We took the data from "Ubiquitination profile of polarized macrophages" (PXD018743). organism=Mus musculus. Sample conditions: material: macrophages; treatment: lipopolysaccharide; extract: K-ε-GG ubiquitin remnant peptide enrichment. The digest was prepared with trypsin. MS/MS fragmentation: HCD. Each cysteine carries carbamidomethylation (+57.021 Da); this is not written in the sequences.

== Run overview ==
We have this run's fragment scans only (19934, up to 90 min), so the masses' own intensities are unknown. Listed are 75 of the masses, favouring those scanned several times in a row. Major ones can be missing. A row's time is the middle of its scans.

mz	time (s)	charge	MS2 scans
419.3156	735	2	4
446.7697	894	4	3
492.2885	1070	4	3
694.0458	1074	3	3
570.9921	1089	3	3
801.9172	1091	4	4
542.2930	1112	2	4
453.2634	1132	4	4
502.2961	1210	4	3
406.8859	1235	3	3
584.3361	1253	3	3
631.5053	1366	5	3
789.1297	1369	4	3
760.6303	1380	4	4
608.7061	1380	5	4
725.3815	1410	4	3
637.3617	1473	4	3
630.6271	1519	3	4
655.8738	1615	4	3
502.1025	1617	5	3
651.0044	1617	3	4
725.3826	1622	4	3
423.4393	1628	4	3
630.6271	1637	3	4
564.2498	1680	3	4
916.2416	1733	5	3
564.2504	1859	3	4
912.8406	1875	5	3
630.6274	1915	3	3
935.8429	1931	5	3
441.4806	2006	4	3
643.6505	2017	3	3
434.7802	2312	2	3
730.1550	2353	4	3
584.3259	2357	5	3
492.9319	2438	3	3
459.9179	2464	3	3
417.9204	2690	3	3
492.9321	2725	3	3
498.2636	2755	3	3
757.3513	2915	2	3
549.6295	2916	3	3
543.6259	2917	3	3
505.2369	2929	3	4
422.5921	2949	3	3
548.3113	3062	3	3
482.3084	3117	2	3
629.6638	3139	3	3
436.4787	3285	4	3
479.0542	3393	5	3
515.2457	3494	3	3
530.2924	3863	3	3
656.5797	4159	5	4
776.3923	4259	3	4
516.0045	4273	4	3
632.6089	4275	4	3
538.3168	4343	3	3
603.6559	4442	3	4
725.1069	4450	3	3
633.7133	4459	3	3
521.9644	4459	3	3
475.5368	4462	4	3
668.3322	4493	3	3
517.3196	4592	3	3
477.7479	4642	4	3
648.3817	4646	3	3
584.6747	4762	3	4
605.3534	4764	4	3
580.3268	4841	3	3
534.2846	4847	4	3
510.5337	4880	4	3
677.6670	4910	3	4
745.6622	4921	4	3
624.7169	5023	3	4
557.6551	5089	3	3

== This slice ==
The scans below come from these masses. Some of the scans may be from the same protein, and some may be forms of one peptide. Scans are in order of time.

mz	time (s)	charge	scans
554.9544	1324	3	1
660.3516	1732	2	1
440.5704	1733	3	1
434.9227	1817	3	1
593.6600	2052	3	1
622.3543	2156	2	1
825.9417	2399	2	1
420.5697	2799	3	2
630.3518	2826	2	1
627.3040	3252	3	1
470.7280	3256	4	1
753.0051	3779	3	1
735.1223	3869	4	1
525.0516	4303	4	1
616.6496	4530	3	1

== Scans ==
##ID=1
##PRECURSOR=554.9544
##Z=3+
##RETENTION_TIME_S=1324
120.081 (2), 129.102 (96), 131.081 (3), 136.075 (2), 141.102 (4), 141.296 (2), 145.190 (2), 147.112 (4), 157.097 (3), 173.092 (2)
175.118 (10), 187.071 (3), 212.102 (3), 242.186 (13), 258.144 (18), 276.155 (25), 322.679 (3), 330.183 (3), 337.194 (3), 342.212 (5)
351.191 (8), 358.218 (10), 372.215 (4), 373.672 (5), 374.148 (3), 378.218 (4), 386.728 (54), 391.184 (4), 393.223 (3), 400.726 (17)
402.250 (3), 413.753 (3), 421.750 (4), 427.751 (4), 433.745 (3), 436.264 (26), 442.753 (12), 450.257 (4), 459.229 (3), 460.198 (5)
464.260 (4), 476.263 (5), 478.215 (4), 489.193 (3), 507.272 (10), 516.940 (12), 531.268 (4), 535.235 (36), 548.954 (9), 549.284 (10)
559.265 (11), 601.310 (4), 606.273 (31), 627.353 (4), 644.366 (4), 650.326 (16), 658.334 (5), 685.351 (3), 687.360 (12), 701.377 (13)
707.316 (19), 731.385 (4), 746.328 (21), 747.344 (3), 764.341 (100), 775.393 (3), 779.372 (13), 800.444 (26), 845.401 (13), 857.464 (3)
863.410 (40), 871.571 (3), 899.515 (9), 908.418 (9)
Candidate: LKGCK(+114.04)VVGTAGSDEK
Assignment confidence: 99%
Protein: Prostaglandin reductase 1 (Ptgr1, Q91YR9)
Annotated peaks: 147.11 y1 | 276.16 y2 | 391.18 y3 | 478.22 y4 | 535.24 y5 | 606.27 y6 | 707.32 y7 | 764.34 y8 | 863.41 y9 | 775.39 y14(2+) | 242.19 b2 | 701.38 b5 | 351.19 b5(2+) | 800.44 b6 | 400.73 b6(2+) | 899.52 b7 | 450.26 b7(2+) | 129.10 y1-H2O | 258.14 y2-H2O | 460.20 y4-H2O | 746.33 y8-H2O | 373.67 y8-H2O(2+) | 845.40 y9-H2O | 141.10 b3-H2O(2+) | 685.35 b13-H2O(2+) | 548.95 p-H2O(3+) | 549.28 p-NH3(3+) | 157.10 internal VG | 173.09 internal TA | 342.21 internal K(+114.04)V | 559.27 internal GCK(+114.04)V | 601.31 internal CK(+114.04)VV

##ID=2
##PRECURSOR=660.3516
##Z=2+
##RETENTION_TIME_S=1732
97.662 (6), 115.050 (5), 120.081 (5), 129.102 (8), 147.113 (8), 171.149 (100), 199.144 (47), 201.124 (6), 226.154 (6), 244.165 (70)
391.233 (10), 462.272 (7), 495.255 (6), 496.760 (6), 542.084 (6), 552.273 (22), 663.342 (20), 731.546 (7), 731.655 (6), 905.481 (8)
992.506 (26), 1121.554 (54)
Candidate: VVESK(+114.04)NSAFPK
Assignment confidence: 99%
Protein: Prostaglandin reductase 1 (Ptgr1, Q91YR9)
Annotated peaks: 147.11 y1 | 244.17 y2 | 391.23 y3 | 462.27 y4 | 663.34 y6 | 905.48 y7 | 992.51 y8 | 496.76 y8(2+) | 1121.55 y9 | 199.14 b2 | 129.10 y1-H2O | 226.15 y2-H2O | 552.27 y9-H2O(2+) | 171.15 a2 | 120.08 imm F

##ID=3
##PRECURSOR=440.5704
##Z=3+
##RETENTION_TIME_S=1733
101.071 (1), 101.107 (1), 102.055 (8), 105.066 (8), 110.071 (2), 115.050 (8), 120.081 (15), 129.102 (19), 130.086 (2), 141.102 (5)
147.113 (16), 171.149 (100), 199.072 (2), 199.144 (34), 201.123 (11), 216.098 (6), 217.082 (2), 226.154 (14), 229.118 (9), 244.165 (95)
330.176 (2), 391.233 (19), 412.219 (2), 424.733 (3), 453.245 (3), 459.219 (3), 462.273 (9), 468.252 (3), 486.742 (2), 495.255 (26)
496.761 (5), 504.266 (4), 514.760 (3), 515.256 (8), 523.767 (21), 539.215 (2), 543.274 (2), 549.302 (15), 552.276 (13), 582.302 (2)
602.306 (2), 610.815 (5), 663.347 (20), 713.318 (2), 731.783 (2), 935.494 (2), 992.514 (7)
Same neutral mass as scan 2, at another charge and at about the same time. The peaks in common include scan 2's b2, y1, y2, y3, y4, y6, y8 and y8(2+).
Candidate: VVESK(+114.04)NSAFPK
Assignment confidence: 99%
Protein: Prostaglandin reductase 1 (Ptgr1, Q91YR9)
Annotated peaks: 147.11 y1 | 244.17 y2 | 391.23 y3 | 462.27 y4 | 549.30 y5 | 663.35 y6 | 453.25 y7(2+) | 992.51 y8 | 496.76 y8(2+) | 610.82 y10(2+) | 199.14 b2 | 129.10 y1-H2O | 130.09 y1-NH3 | 226.15 y2-H2O | 552.28 y9-H2O(2+) | 602.31 y10-NH3(2+) | 171.15 a2 | 199.07 internal ES-H2O | 201.12 internal VE-CO | 217.08 internal ES | 229.12 internal VE | 330.18 internal SK(+114.04) | 459.22 internal ESK(+114.04) | 515.26 internal K(+114.04)NSA | 101.11 imm K | 102.06 imm E | 120.08 imm F

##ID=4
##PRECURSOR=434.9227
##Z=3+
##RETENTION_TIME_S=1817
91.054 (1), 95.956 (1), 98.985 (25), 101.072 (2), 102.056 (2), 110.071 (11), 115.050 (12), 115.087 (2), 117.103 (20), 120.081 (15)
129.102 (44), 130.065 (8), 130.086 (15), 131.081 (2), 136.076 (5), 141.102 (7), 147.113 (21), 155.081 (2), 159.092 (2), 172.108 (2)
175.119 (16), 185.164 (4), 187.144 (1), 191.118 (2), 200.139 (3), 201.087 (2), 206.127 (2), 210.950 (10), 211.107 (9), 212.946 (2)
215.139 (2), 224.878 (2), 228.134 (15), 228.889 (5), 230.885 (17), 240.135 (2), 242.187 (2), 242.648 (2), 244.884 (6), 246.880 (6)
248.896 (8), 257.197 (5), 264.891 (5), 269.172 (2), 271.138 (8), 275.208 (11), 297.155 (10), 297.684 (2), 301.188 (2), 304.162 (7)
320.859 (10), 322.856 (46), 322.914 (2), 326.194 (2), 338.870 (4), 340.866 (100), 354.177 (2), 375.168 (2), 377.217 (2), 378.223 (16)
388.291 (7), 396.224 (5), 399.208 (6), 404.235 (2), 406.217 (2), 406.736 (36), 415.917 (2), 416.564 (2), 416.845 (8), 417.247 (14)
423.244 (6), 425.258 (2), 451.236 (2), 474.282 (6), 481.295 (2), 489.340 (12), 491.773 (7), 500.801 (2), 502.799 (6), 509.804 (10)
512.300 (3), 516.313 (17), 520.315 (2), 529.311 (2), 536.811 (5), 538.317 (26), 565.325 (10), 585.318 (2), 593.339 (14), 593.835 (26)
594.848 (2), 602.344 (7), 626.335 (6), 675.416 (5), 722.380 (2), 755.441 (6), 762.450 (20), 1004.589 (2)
Candidate: VQAK(+114.04)SWTLKK
Assignment confidence: 99%
Protein: Prostaglandin reductase 1 (Ptgr1, Q91YR9)
Annotated peaks: 147.11 y1 | 275.21 y2 | 388.29 y3 | 489.34 y4 | 675.42 y5 | 762.45 y6 | 1004.59 y7 | 502.80 y7(2+) | 538.32 y8(2+) | 602.34 y9(2+) | 228.13 b2 | 129.10 y1-H2O | 130.09 y1-NH3 | 257.20 y2-H2O | 529.31 y8-H2O(2+) | 593.34 y9-H2O(2+) | 593.84 y9-NH3(2+) | 211.11 b2-NH3 | 200.14 a2 | 375.17 internal SWT | 101.07 imm Q | 159.09 imm W

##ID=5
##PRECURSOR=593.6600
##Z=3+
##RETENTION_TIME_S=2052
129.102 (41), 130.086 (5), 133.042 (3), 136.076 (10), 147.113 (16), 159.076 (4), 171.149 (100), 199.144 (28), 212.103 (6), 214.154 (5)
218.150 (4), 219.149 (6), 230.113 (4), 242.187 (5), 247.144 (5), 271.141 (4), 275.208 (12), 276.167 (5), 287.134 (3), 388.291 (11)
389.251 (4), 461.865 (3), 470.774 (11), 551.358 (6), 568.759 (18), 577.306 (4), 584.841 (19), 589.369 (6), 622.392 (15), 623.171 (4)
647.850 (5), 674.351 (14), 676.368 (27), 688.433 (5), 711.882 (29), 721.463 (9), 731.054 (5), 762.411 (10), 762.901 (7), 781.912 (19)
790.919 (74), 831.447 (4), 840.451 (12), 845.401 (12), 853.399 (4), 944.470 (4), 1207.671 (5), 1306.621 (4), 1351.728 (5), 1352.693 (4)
Candidate: VVGTAGSDEK(+114.04)VAYLKK
Assignment confidence: 99%
Protein: Prostaglandin reductase 1 (Ptgr1, Q91YR9)
Annotated peaks: 147.11 y1 | 275.21 y2 | 388.29 y3 | 551.36 y4 | 622.39 y5 | 721.46 y6 | 1207.67 y9 | 647.85 y10(2+) | 1351.73 y11 | 676.37 y11(2+) | 711.88 y12(2+) | 762.41 y13(2+) | 790.92 y14(2+) | 840.45 y15(2+) | 199.14 b2 | 129.10 y1-H2O | 130.09 y1-NH3 | 781.91 y14-H2O(2+) | 831.45 y15-H2O(2+) | 171.15 a2 | 159.08 internal GT | 212.10 internal GTA-H2O | 230.11 internal GTA | 242.19 internal LK | 287.13 internal GTAG | 136.08 imm Y

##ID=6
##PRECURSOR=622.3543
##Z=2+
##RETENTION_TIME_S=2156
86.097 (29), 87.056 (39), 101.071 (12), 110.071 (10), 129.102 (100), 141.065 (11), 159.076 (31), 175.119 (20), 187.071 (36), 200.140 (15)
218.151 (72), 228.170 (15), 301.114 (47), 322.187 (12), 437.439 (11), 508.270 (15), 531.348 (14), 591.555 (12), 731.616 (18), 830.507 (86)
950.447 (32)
Candidate: GENLGK(+114.04)TIVKA
Assignment confidence: 90%
Protein: Prostaglandin reductase 1 (Ptgr1, Q91YR9)
Annotated peaks: 218.15 y2 | 531.35 y5 | 830.51 y7 | 187.07 b2 | 301.11 b3 | 200.14 y2-H2O | 159.08 a2 | 228.17 internal VK | 86.10 imm L/I | 87.06 imm N

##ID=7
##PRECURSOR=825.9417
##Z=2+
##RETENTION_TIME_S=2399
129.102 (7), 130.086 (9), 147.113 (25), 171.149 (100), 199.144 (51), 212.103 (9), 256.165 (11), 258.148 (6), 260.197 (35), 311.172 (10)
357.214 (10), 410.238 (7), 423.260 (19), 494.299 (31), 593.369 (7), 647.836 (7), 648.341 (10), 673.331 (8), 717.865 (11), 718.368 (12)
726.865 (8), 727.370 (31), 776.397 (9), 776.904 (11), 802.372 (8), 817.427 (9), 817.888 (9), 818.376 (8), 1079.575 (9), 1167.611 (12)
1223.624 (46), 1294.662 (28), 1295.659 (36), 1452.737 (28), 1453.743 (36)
Relative to scan 5, the neutral mass is about 128.09 Da lighter. The peaks in common include scan 5's b2 and y1. Moved by the same mass: that scan's y3 to 260.20 (y2 here), y4 to 423.26 (y3 here), y5 to 494.30 (y4 here), y6 to 593.37 (y5 here), y9 to 1079.58 (y8 here).
Candidate: VVGTAGSDEK(+114.04)VAYLK
Assignment confidence: 99%
Protein: Prostaglandin reductase 1 (Ptgr1, Q91YR9)
Annotated peaks: 147.11 y1 | 260.20 y2 | 423.26 y3 | 494.30 y4 | 593.37 y5 | 1079.58 y8 | 1223.62 y10 | 1294.66 y11 | 647.84 y11(2+) | 1452.74 y13 | 726.87 y13(2+) | 776.40 y14(2+) | 199.14 b2 | 256.17 b3 | 357.21 b4 | 129.10 y1-H2O | 130.09 y1-NH3 | 717.87 y13-H2O(2+) | 410.24 b5-H2O | 171.15 a2 | 817.43 p-NH3(2+) | 648.34 y11(2+) isotope | 718.37 y13-H2O(2+) isotope | 776.90 y14(2+) isotope | 1295.66 y11 isotope | 1453.74 y13 isotope

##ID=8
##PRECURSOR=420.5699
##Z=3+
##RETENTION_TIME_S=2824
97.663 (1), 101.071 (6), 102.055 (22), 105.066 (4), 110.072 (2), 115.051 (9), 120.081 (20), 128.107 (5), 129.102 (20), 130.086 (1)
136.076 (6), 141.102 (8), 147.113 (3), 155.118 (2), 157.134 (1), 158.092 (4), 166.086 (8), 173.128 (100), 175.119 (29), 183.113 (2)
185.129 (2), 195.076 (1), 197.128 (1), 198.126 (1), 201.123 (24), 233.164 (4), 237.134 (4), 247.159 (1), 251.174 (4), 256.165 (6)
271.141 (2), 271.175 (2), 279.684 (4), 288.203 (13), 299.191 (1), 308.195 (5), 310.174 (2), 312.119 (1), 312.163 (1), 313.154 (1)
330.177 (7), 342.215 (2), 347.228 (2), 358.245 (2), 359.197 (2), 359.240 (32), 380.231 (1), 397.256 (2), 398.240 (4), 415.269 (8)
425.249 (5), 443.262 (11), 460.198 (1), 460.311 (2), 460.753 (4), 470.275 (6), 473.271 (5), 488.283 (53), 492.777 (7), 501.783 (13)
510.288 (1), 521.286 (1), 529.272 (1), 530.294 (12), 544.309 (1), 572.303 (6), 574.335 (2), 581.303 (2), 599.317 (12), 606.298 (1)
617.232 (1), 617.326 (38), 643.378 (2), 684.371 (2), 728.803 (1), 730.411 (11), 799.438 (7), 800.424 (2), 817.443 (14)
Candidate: TVK(+114.04)SLEEALR
Assignment confidence: 99%
Protein: Prostaglandin reductase 1 (Ptgr1, Q91YR9)
Annotated peaks: 175.12 y1 | 288.20 y2 | 359.24 y3 | 488.28 y4 | 617.33 y5 | 730.41 y6 | 817.44 y7 | 201.12 b2 | 443.26 b3 | 530.29 b4 | 643.38 b5 | 158.09 y1-NH3 | 271.18 y2-NH3 | 342.22 y3-NH3 | 470.28 y4-H2O | 599.32 y5-H2O | 799.44 y7-H2O | 521.29 y8-H2O(2+) | 183.11 b2-H2O | 425.25 b3-H2O | 173.13 a2 | 415.27 a3 | 157.13 internal AL-CO | 185.13 internal AL | 330.18 internal K(+114.04)S | 572.30 internal K(+114.04)SLE | 102.06 imm E

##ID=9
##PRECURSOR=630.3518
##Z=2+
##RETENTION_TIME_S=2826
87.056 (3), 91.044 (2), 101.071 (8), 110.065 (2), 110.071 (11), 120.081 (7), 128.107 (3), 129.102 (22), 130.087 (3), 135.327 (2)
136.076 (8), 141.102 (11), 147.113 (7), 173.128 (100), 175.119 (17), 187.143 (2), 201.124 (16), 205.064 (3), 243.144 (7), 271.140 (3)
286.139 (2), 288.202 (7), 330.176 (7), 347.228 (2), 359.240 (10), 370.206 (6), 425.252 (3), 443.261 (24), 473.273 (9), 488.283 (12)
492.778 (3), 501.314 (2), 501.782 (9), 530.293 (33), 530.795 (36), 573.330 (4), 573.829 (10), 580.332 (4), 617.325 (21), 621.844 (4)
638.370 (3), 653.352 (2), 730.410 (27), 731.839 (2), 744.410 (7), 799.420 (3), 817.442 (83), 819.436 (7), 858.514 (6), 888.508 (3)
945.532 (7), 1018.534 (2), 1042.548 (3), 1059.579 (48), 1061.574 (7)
Same neutral mass as scan 8, at another charge and at about the same time. Shared peaks include scan 8's b4, y1, y2, y3, y4, y5, y6 and y7.
Candidate: TVK(+114.04)SLEEALR
Assignment confidence: 99%
Protein: Prostaglandin reductase 1 (Ptgr1, Q91YR9)
Annotated peaks: 175.12 y1 | 288.20 y2 | 359.24 y3 | 488.28 y4 | 617.33 y5 | 730.41 y6 | 817.44 y7 | 1059.58 y8 | 201.12 b2 | 443.26 b3 | 530.29 b4 | 1042.55 y8-NH3 | 425.25 b3-H2O | 173.13 a2 | 621.84 p-NH3(2+) | 330.18 internal K(+114.04)S

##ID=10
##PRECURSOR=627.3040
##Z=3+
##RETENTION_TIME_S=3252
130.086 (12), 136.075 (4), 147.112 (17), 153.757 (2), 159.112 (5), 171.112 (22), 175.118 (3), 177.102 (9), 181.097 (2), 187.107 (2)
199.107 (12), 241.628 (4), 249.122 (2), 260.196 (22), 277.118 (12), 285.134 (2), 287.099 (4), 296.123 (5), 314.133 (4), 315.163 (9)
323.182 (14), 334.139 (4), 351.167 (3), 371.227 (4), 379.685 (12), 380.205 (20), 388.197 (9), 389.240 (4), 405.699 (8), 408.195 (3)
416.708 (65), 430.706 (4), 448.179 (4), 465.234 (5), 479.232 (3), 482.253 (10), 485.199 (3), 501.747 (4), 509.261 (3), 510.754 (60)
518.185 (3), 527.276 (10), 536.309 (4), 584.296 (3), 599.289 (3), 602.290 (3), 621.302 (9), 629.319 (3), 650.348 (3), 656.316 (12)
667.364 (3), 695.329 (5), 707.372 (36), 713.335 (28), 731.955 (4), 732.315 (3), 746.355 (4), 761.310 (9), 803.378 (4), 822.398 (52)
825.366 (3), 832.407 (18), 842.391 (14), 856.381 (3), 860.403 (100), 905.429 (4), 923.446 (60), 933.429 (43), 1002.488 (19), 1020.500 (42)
Candidate: K(+114.04)HFEGFPTDGNFELK
Assignment confidence: 99%
Protein: Prostaglandin reductase 1 (Ptgr1, Q91YR9)
Annotated peaks: 147.11 y1 | 260.20 y2 | 389.24 y3 | 536.31 y4 | 650.35 y5 | 707.37 y6 | 822.40 y7 | 923.45 y8 | 1020.50 y9 | 510.75 y9(2+) | 380.21 b2 | 527.28 b3 | 656.32 b4 | 713.34 b5 | 860.40 b6 | 430.71 b6(2+) | 479.23 b7(2+) | 130.09 y1-NH3 | 371.23 y3-H2O | 905.43 y8-H2O | 1002.49 y9-H2O | 501.75 y9-H2O(2+) | 509.26 b3-H2O | 695.33 b5-H2O | 842.39 b6-H2O | 832.41 a6 | 621.30 p-H2O(3+) | 171.11 internal PT-CO | 181.10 internal PT-H2O | 199.11 internal PT | 249.12 internal FE-CO | 277.12 internal FE | 285.13 internal HF | 287.10 internal DGN | 296.12 internal PTD-H2O | 314.13 internal PTD | 334.14 internal FEG | 448.18 internal GNFE | 485.20 internal PTDGN

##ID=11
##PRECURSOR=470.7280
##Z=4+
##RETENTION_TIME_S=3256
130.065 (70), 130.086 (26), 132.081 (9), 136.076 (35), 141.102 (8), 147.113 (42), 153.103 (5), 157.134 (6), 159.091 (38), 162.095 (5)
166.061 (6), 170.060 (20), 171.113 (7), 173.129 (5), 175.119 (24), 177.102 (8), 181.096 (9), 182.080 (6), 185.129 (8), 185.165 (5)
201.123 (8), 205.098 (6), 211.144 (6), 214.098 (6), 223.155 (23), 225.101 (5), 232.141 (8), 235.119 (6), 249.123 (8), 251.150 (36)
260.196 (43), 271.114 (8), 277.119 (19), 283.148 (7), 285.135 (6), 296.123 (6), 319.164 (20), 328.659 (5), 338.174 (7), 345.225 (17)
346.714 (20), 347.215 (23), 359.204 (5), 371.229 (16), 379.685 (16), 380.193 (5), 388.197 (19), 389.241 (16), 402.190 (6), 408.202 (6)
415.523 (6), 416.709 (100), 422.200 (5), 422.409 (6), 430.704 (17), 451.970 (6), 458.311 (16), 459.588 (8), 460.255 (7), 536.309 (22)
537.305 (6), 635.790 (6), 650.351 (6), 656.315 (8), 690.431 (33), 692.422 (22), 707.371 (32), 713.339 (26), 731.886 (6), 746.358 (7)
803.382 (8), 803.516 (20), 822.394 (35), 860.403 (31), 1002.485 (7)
The same neutral mass as scan 10, at another charge and at about the same time. The peaks in common include scan 10's b6(2+), y1, y2, y3, y4, y5, y6 and y7.
Candidate: K(+114.04)HFEGFPTDGNFELK
Assignment confidence: 99%
Protein: Prostaglandin reductase 1 (Ptgr1, Q91YR9)
Annotated peaks: 147.11 y1 | 260.20 y2 | 389.24 y3 | 536.31 y4 | 650.35 y5 | 707.37 y6 | 822.39 y7 | 656.32 b4 | 328.66 b4(2+) | 713.34 b5 | 860.40 b6 | 430.70 b6(2+) | 130.09 y1-NH3 | 371.23 y3-H2O | 1002.49 y9-H2O | 422.20 b6-NH3(2+)

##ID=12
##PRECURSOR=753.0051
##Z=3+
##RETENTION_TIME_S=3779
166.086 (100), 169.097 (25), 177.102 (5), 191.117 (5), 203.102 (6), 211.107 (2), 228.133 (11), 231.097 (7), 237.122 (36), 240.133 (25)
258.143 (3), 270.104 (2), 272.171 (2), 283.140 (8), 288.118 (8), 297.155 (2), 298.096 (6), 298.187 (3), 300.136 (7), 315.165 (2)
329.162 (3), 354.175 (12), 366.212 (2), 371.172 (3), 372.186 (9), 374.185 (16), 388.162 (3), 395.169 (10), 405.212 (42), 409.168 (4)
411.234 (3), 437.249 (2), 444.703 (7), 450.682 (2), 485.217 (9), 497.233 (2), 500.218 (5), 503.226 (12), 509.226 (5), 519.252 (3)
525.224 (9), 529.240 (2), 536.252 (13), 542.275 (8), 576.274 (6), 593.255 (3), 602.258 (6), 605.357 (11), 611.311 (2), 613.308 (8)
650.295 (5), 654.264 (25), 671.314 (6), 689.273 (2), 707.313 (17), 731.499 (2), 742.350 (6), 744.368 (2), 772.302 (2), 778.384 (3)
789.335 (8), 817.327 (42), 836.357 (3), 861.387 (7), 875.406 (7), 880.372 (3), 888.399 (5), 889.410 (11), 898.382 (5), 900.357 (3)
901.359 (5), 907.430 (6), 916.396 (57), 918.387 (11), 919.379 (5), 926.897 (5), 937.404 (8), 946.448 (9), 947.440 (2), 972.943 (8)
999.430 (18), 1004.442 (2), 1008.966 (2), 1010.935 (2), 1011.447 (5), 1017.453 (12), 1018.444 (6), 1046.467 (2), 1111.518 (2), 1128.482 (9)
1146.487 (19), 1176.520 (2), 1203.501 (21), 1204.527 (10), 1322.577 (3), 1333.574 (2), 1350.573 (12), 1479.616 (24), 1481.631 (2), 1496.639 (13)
Candidate: VQCHEYVTEGFEK(+114.04)MPAAF
Assignment confidence: 99%
Protein: Prostaglandin reductase 1 (Ptgr1, Q91YR9)
Annotated peaks: 166.09 y1 | 237.12 y2 | 405.21 y4 | 536.25 y5 | 778.38 y6 | 907.43 y7 | 1111.52 y9 | 671.31 y11(2+) | 228.13 b2 | 388.16 b3 | 525.22 b4 | 654.26 b5 | 817.33 b6 | 409.17 b6(2+) | 916.40 b7 | 1017.45 b8 | 509.23 b8(2+) | 1146.49 b9 | 1203.50 b10 | 602.26 b10(2+) | 1350.57 b11 | 1479.62 b12 | 861.39 b13(2+) | 926.90 b14(2+) | 1010.94 b16(2+) | 1046.47 b17(2+) | 889.41 y7-H2O | 211.11 b2-NH3 | 898.38 b7-H2O | 999.43 b8-H2O | 500.22 b8-H2O(2+) | 1128.48 b9-H2O | 593.26 b10-H2O(2+) | 918.39 b14-NH3(2+) | 789.34 a6 | 888.40 a7 | 1322.58 a11 | 169.10 internal PA | 203.10 internal TE-CO | 231.10 internal TE | 240.13 internal PAA | 288.12 internal TEG | 298.10 internal CH | 300.14 internal MPA | 354.18 internal EK(+114.04)-H2O | 371.17 internal MPAA | 372.19 internal EK(+114.04) | 374.19 internal K(+114.04)M | 485.22 internal EK(+114.04)M-H2O | 503.23 internal EK(+114.04)M | 519.25 internal FEK(+114.04) | 529.24 internal HEYV | 542.28 internal K(+114.04)MPA | 576.27 internal GFEK(+114.04) | 650.30 internal FEK(+114.04)M

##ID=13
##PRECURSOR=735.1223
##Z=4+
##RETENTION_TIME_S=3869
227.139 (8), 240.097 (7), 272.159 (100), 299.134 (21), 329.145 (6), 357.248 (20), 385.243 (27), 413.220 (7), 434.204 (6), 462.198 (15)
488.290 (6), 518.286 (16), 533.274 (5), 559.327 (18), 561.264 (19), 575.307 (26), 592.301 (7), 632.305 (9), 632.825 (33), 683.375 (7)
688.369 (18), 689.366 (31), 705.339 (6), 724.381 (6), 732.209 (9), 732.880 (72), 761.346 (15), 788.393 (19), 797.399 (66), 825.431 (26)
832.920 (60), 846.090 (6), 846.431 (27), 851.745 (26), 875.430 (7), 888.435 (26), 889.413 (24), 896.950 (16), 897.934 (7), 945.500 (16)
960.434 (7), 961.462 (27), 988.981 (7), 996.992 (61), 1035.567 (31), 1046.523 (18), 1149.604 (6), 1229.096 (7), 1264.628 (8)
Candidate: TGLIPSNYVAEQAESIDNPLHEAAK(+114.04)R
Assignment confidence: 99%
Protein: Osteoclast-stimulating factor 1 (Ostf1, Q62422)
Annotated peaks: 488.29 y3 | 559.33 y4 | 688.37 y5 | 825.43 y6 | 413.22 y6(2+) | 1035.57 y8 | 518.29 y8(2+) | 1149.60 y9 | 575.31 y9(2+) | 1264.63 y10 | 632.83 y10(2+) | 689.37 y11(2+) | 732.88 y12(2+) | 797.40 y13(2+) | 832.92 y14(2+) | 896.95 y15(2+) | 961.46 y16(2+) | 996.99 y17(2+) | 1046.52 y18(2+) | 851.75 y22(3+) | 272.16 b3 | 385.24 b4 | 683.38 b7 | 846.43 b8 | 945.50 b9 | 788.39 y13-H2O(2+) | 888.44 y15-NH3(2+) | 357.25 a4 | 299.13 internal PSN | 329.15 internal AEQ | 462.20 internal PSNY | 561.26 internal PSNYV | 632.31 internal PSNYVA

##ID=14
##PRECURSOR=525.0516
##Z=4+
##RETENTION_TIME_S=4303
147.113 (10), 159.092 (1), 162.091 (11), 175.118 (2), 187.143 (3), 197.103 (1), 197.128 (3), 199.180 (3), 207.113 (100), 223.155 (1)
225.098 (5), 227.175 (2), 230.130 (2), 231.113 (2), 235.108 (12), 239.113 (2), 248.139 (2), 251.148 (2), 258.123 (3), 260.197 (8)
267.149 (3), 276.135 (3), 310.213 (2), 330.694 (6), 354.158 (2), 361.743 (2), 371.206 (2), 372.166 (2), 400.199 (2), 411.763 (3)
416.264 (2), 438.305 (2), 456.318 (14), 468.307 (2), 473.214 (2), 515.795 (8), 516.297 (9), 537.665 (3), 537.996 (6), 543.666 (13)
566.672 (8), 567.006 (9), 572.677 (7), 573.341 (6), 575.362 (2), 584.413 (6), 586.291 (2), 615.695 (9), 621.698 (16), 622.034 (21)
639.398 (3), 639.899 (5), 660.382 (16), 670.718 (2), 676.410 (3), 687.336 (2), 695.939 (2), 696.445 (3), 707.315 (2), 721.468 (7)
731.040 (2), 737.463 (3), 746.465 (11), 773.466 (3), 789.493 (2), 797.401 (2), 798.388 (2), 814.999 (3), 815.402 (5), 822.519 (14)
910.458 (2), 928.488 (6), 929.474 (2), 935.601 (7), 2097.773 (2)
Candidate: SFFSHTLTQILTHKPVLK
Assignment confidence: 99%
Protein: Fanconi anemia group A protein homolog (Fanca, Q9JL70)
Annotated peaks: 147.11 y1 | 260.20 y2 | 456.32 y4 | 584.41 y5 | 721.47 y6 | 822.52 y7 | 411.76 y7(2+) | 935.60 y8 | 468.31 y8(2+) | 639.40 y11(2+) | 695.94 y12(2+) | 746.47 y13(2+) | 815.00 y14(2+) | 543.67 y14(3+) | 572.68 y15(3+) | 621.70 y16(3+) | 670.72 y17(3+) | 235.11 b2 | 707.32 b6 | 354.16 b6(2+) | 438.31 y4-H2O | 737.46 y13-H2O(2+) | 207.11 a2 | 197.10 internal SH-CO | 197.13 internal PV | 199.18 internal IL-CO | 225.10 internal SH | 227.18 internal IL | 239.11 internal HT | 310.21 internal PVL | 372.17 internal FSH | 473.21 internal FSHT | 622.03 y16(3+) isotope | 696.45 y12(2+) isotope

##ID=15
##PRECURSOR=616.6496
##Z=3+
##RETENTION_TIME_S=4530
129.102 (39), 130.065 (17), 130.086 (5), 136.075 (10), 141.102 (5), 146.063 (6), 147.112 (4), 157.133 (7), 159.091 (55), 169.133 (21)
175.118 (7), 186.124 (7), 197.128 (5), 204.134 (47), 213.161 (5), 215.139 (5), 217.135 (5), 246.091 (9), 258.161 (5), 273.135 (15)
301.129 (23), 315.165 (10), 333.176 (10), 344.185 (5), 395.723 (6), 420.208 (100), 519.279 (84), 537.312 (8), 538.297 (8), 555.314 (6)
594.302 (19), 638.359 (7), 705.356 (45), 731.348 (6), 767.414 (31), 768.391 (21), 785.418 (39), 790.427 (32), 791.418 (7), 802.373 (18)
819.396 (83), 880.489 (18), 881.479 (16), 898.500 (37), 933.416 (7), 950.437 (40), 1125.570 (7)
Candidate: QK(+114.04)ALTELMNWVSEGK
Assignment confidence: 99%
Protein: Prostaglandin reductase 1 (Ptgr1, Q91YR9)
Annotated peaks: 147.11 y1 | 204.13 y2 | 333.18 y3 | 420.21 y4 | 519.28 y5 | 705.36 y6 | 819.40 y7 | 950.44 y8 | 785.42 b6 | 898.50 b7 | 129.10 y1-H2O | 130.09 y1-NH3 | 186.12 y2-H2O | 315.17 y3-H2O | 802.37 y7-NH3 | 933.42 y8-NH3 | 537.31 b4-H2O | 538.30 b4-NH3 | 638.36 b5-H2O | 767.41 b6-H2O | 768.39 b6-NH3 | 880.49 b7-H2O | 881.48 b7-NH3 | 1125.57 b9-H2O | 197.13 internal LT-H2O | 215.14 internal LT | 246.09 internal MN | 273.14 internal NW-CO | 301.13 internal NW | 159.09 imm W

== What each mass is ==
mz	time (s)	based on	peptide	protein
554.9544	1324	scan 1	LKGCK(+114.04)VVGTAGSDEK	Ptgr1
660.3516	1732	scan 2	VVESK(+114.04)NSAFPK	Ptgr1
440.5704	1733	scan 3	VVESK(+114.04)NSAFPK	Ptgr1
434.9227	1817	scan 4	VQAK(+114.04)SWTLKK	Ptgr1
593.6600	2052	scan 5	VVGTAGSDEK(+114.04)VAYLKK	Ptgr1
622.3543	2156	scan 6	GENLGK(+114.04)TIVKA	Ptgr1
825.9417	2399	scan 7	VVGTAGSDEK(+114.04)VAYLK	Ptgr1
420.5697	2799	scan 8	TVK(+114.04)SLEEALR	Ptgr1
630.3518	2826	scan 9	TVK(+114.04)SLEEALR	Ptgr1
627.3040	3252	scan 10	K(+114.04)HFEGFPTDGNFELK	Ptgr1
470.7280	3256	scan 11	K(+114.04)HFEGFPTDGNFELK	Ptgr1
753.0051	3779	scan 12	VQCHEYVTEGFEK(+114.04)MPAAF	Ptgr1
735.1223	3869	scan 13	TGLIPSNYVAEQAESIDNPLHEAAK(+114.04)R	Ostf1
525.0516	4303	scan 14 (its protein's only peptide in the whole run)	SFFSHTLTQILTHKPVLK	Fanca (rests on one peptide)
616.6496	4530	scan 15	QK(+114.04)ALTELMNWVSEGK	Ptgr1

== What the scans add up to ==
- Scans 1, 2, 3, 4, 5, 6, 7, 8, 9, 10, 11, 12 and 15: 10 peptides of Prostaglandin reductase 1 (Ptgr1, Q91YR9). These scans cover residues 2-25, 71-81, 164-184, 195-204, 281-313 and 319-329 of its 329 residues.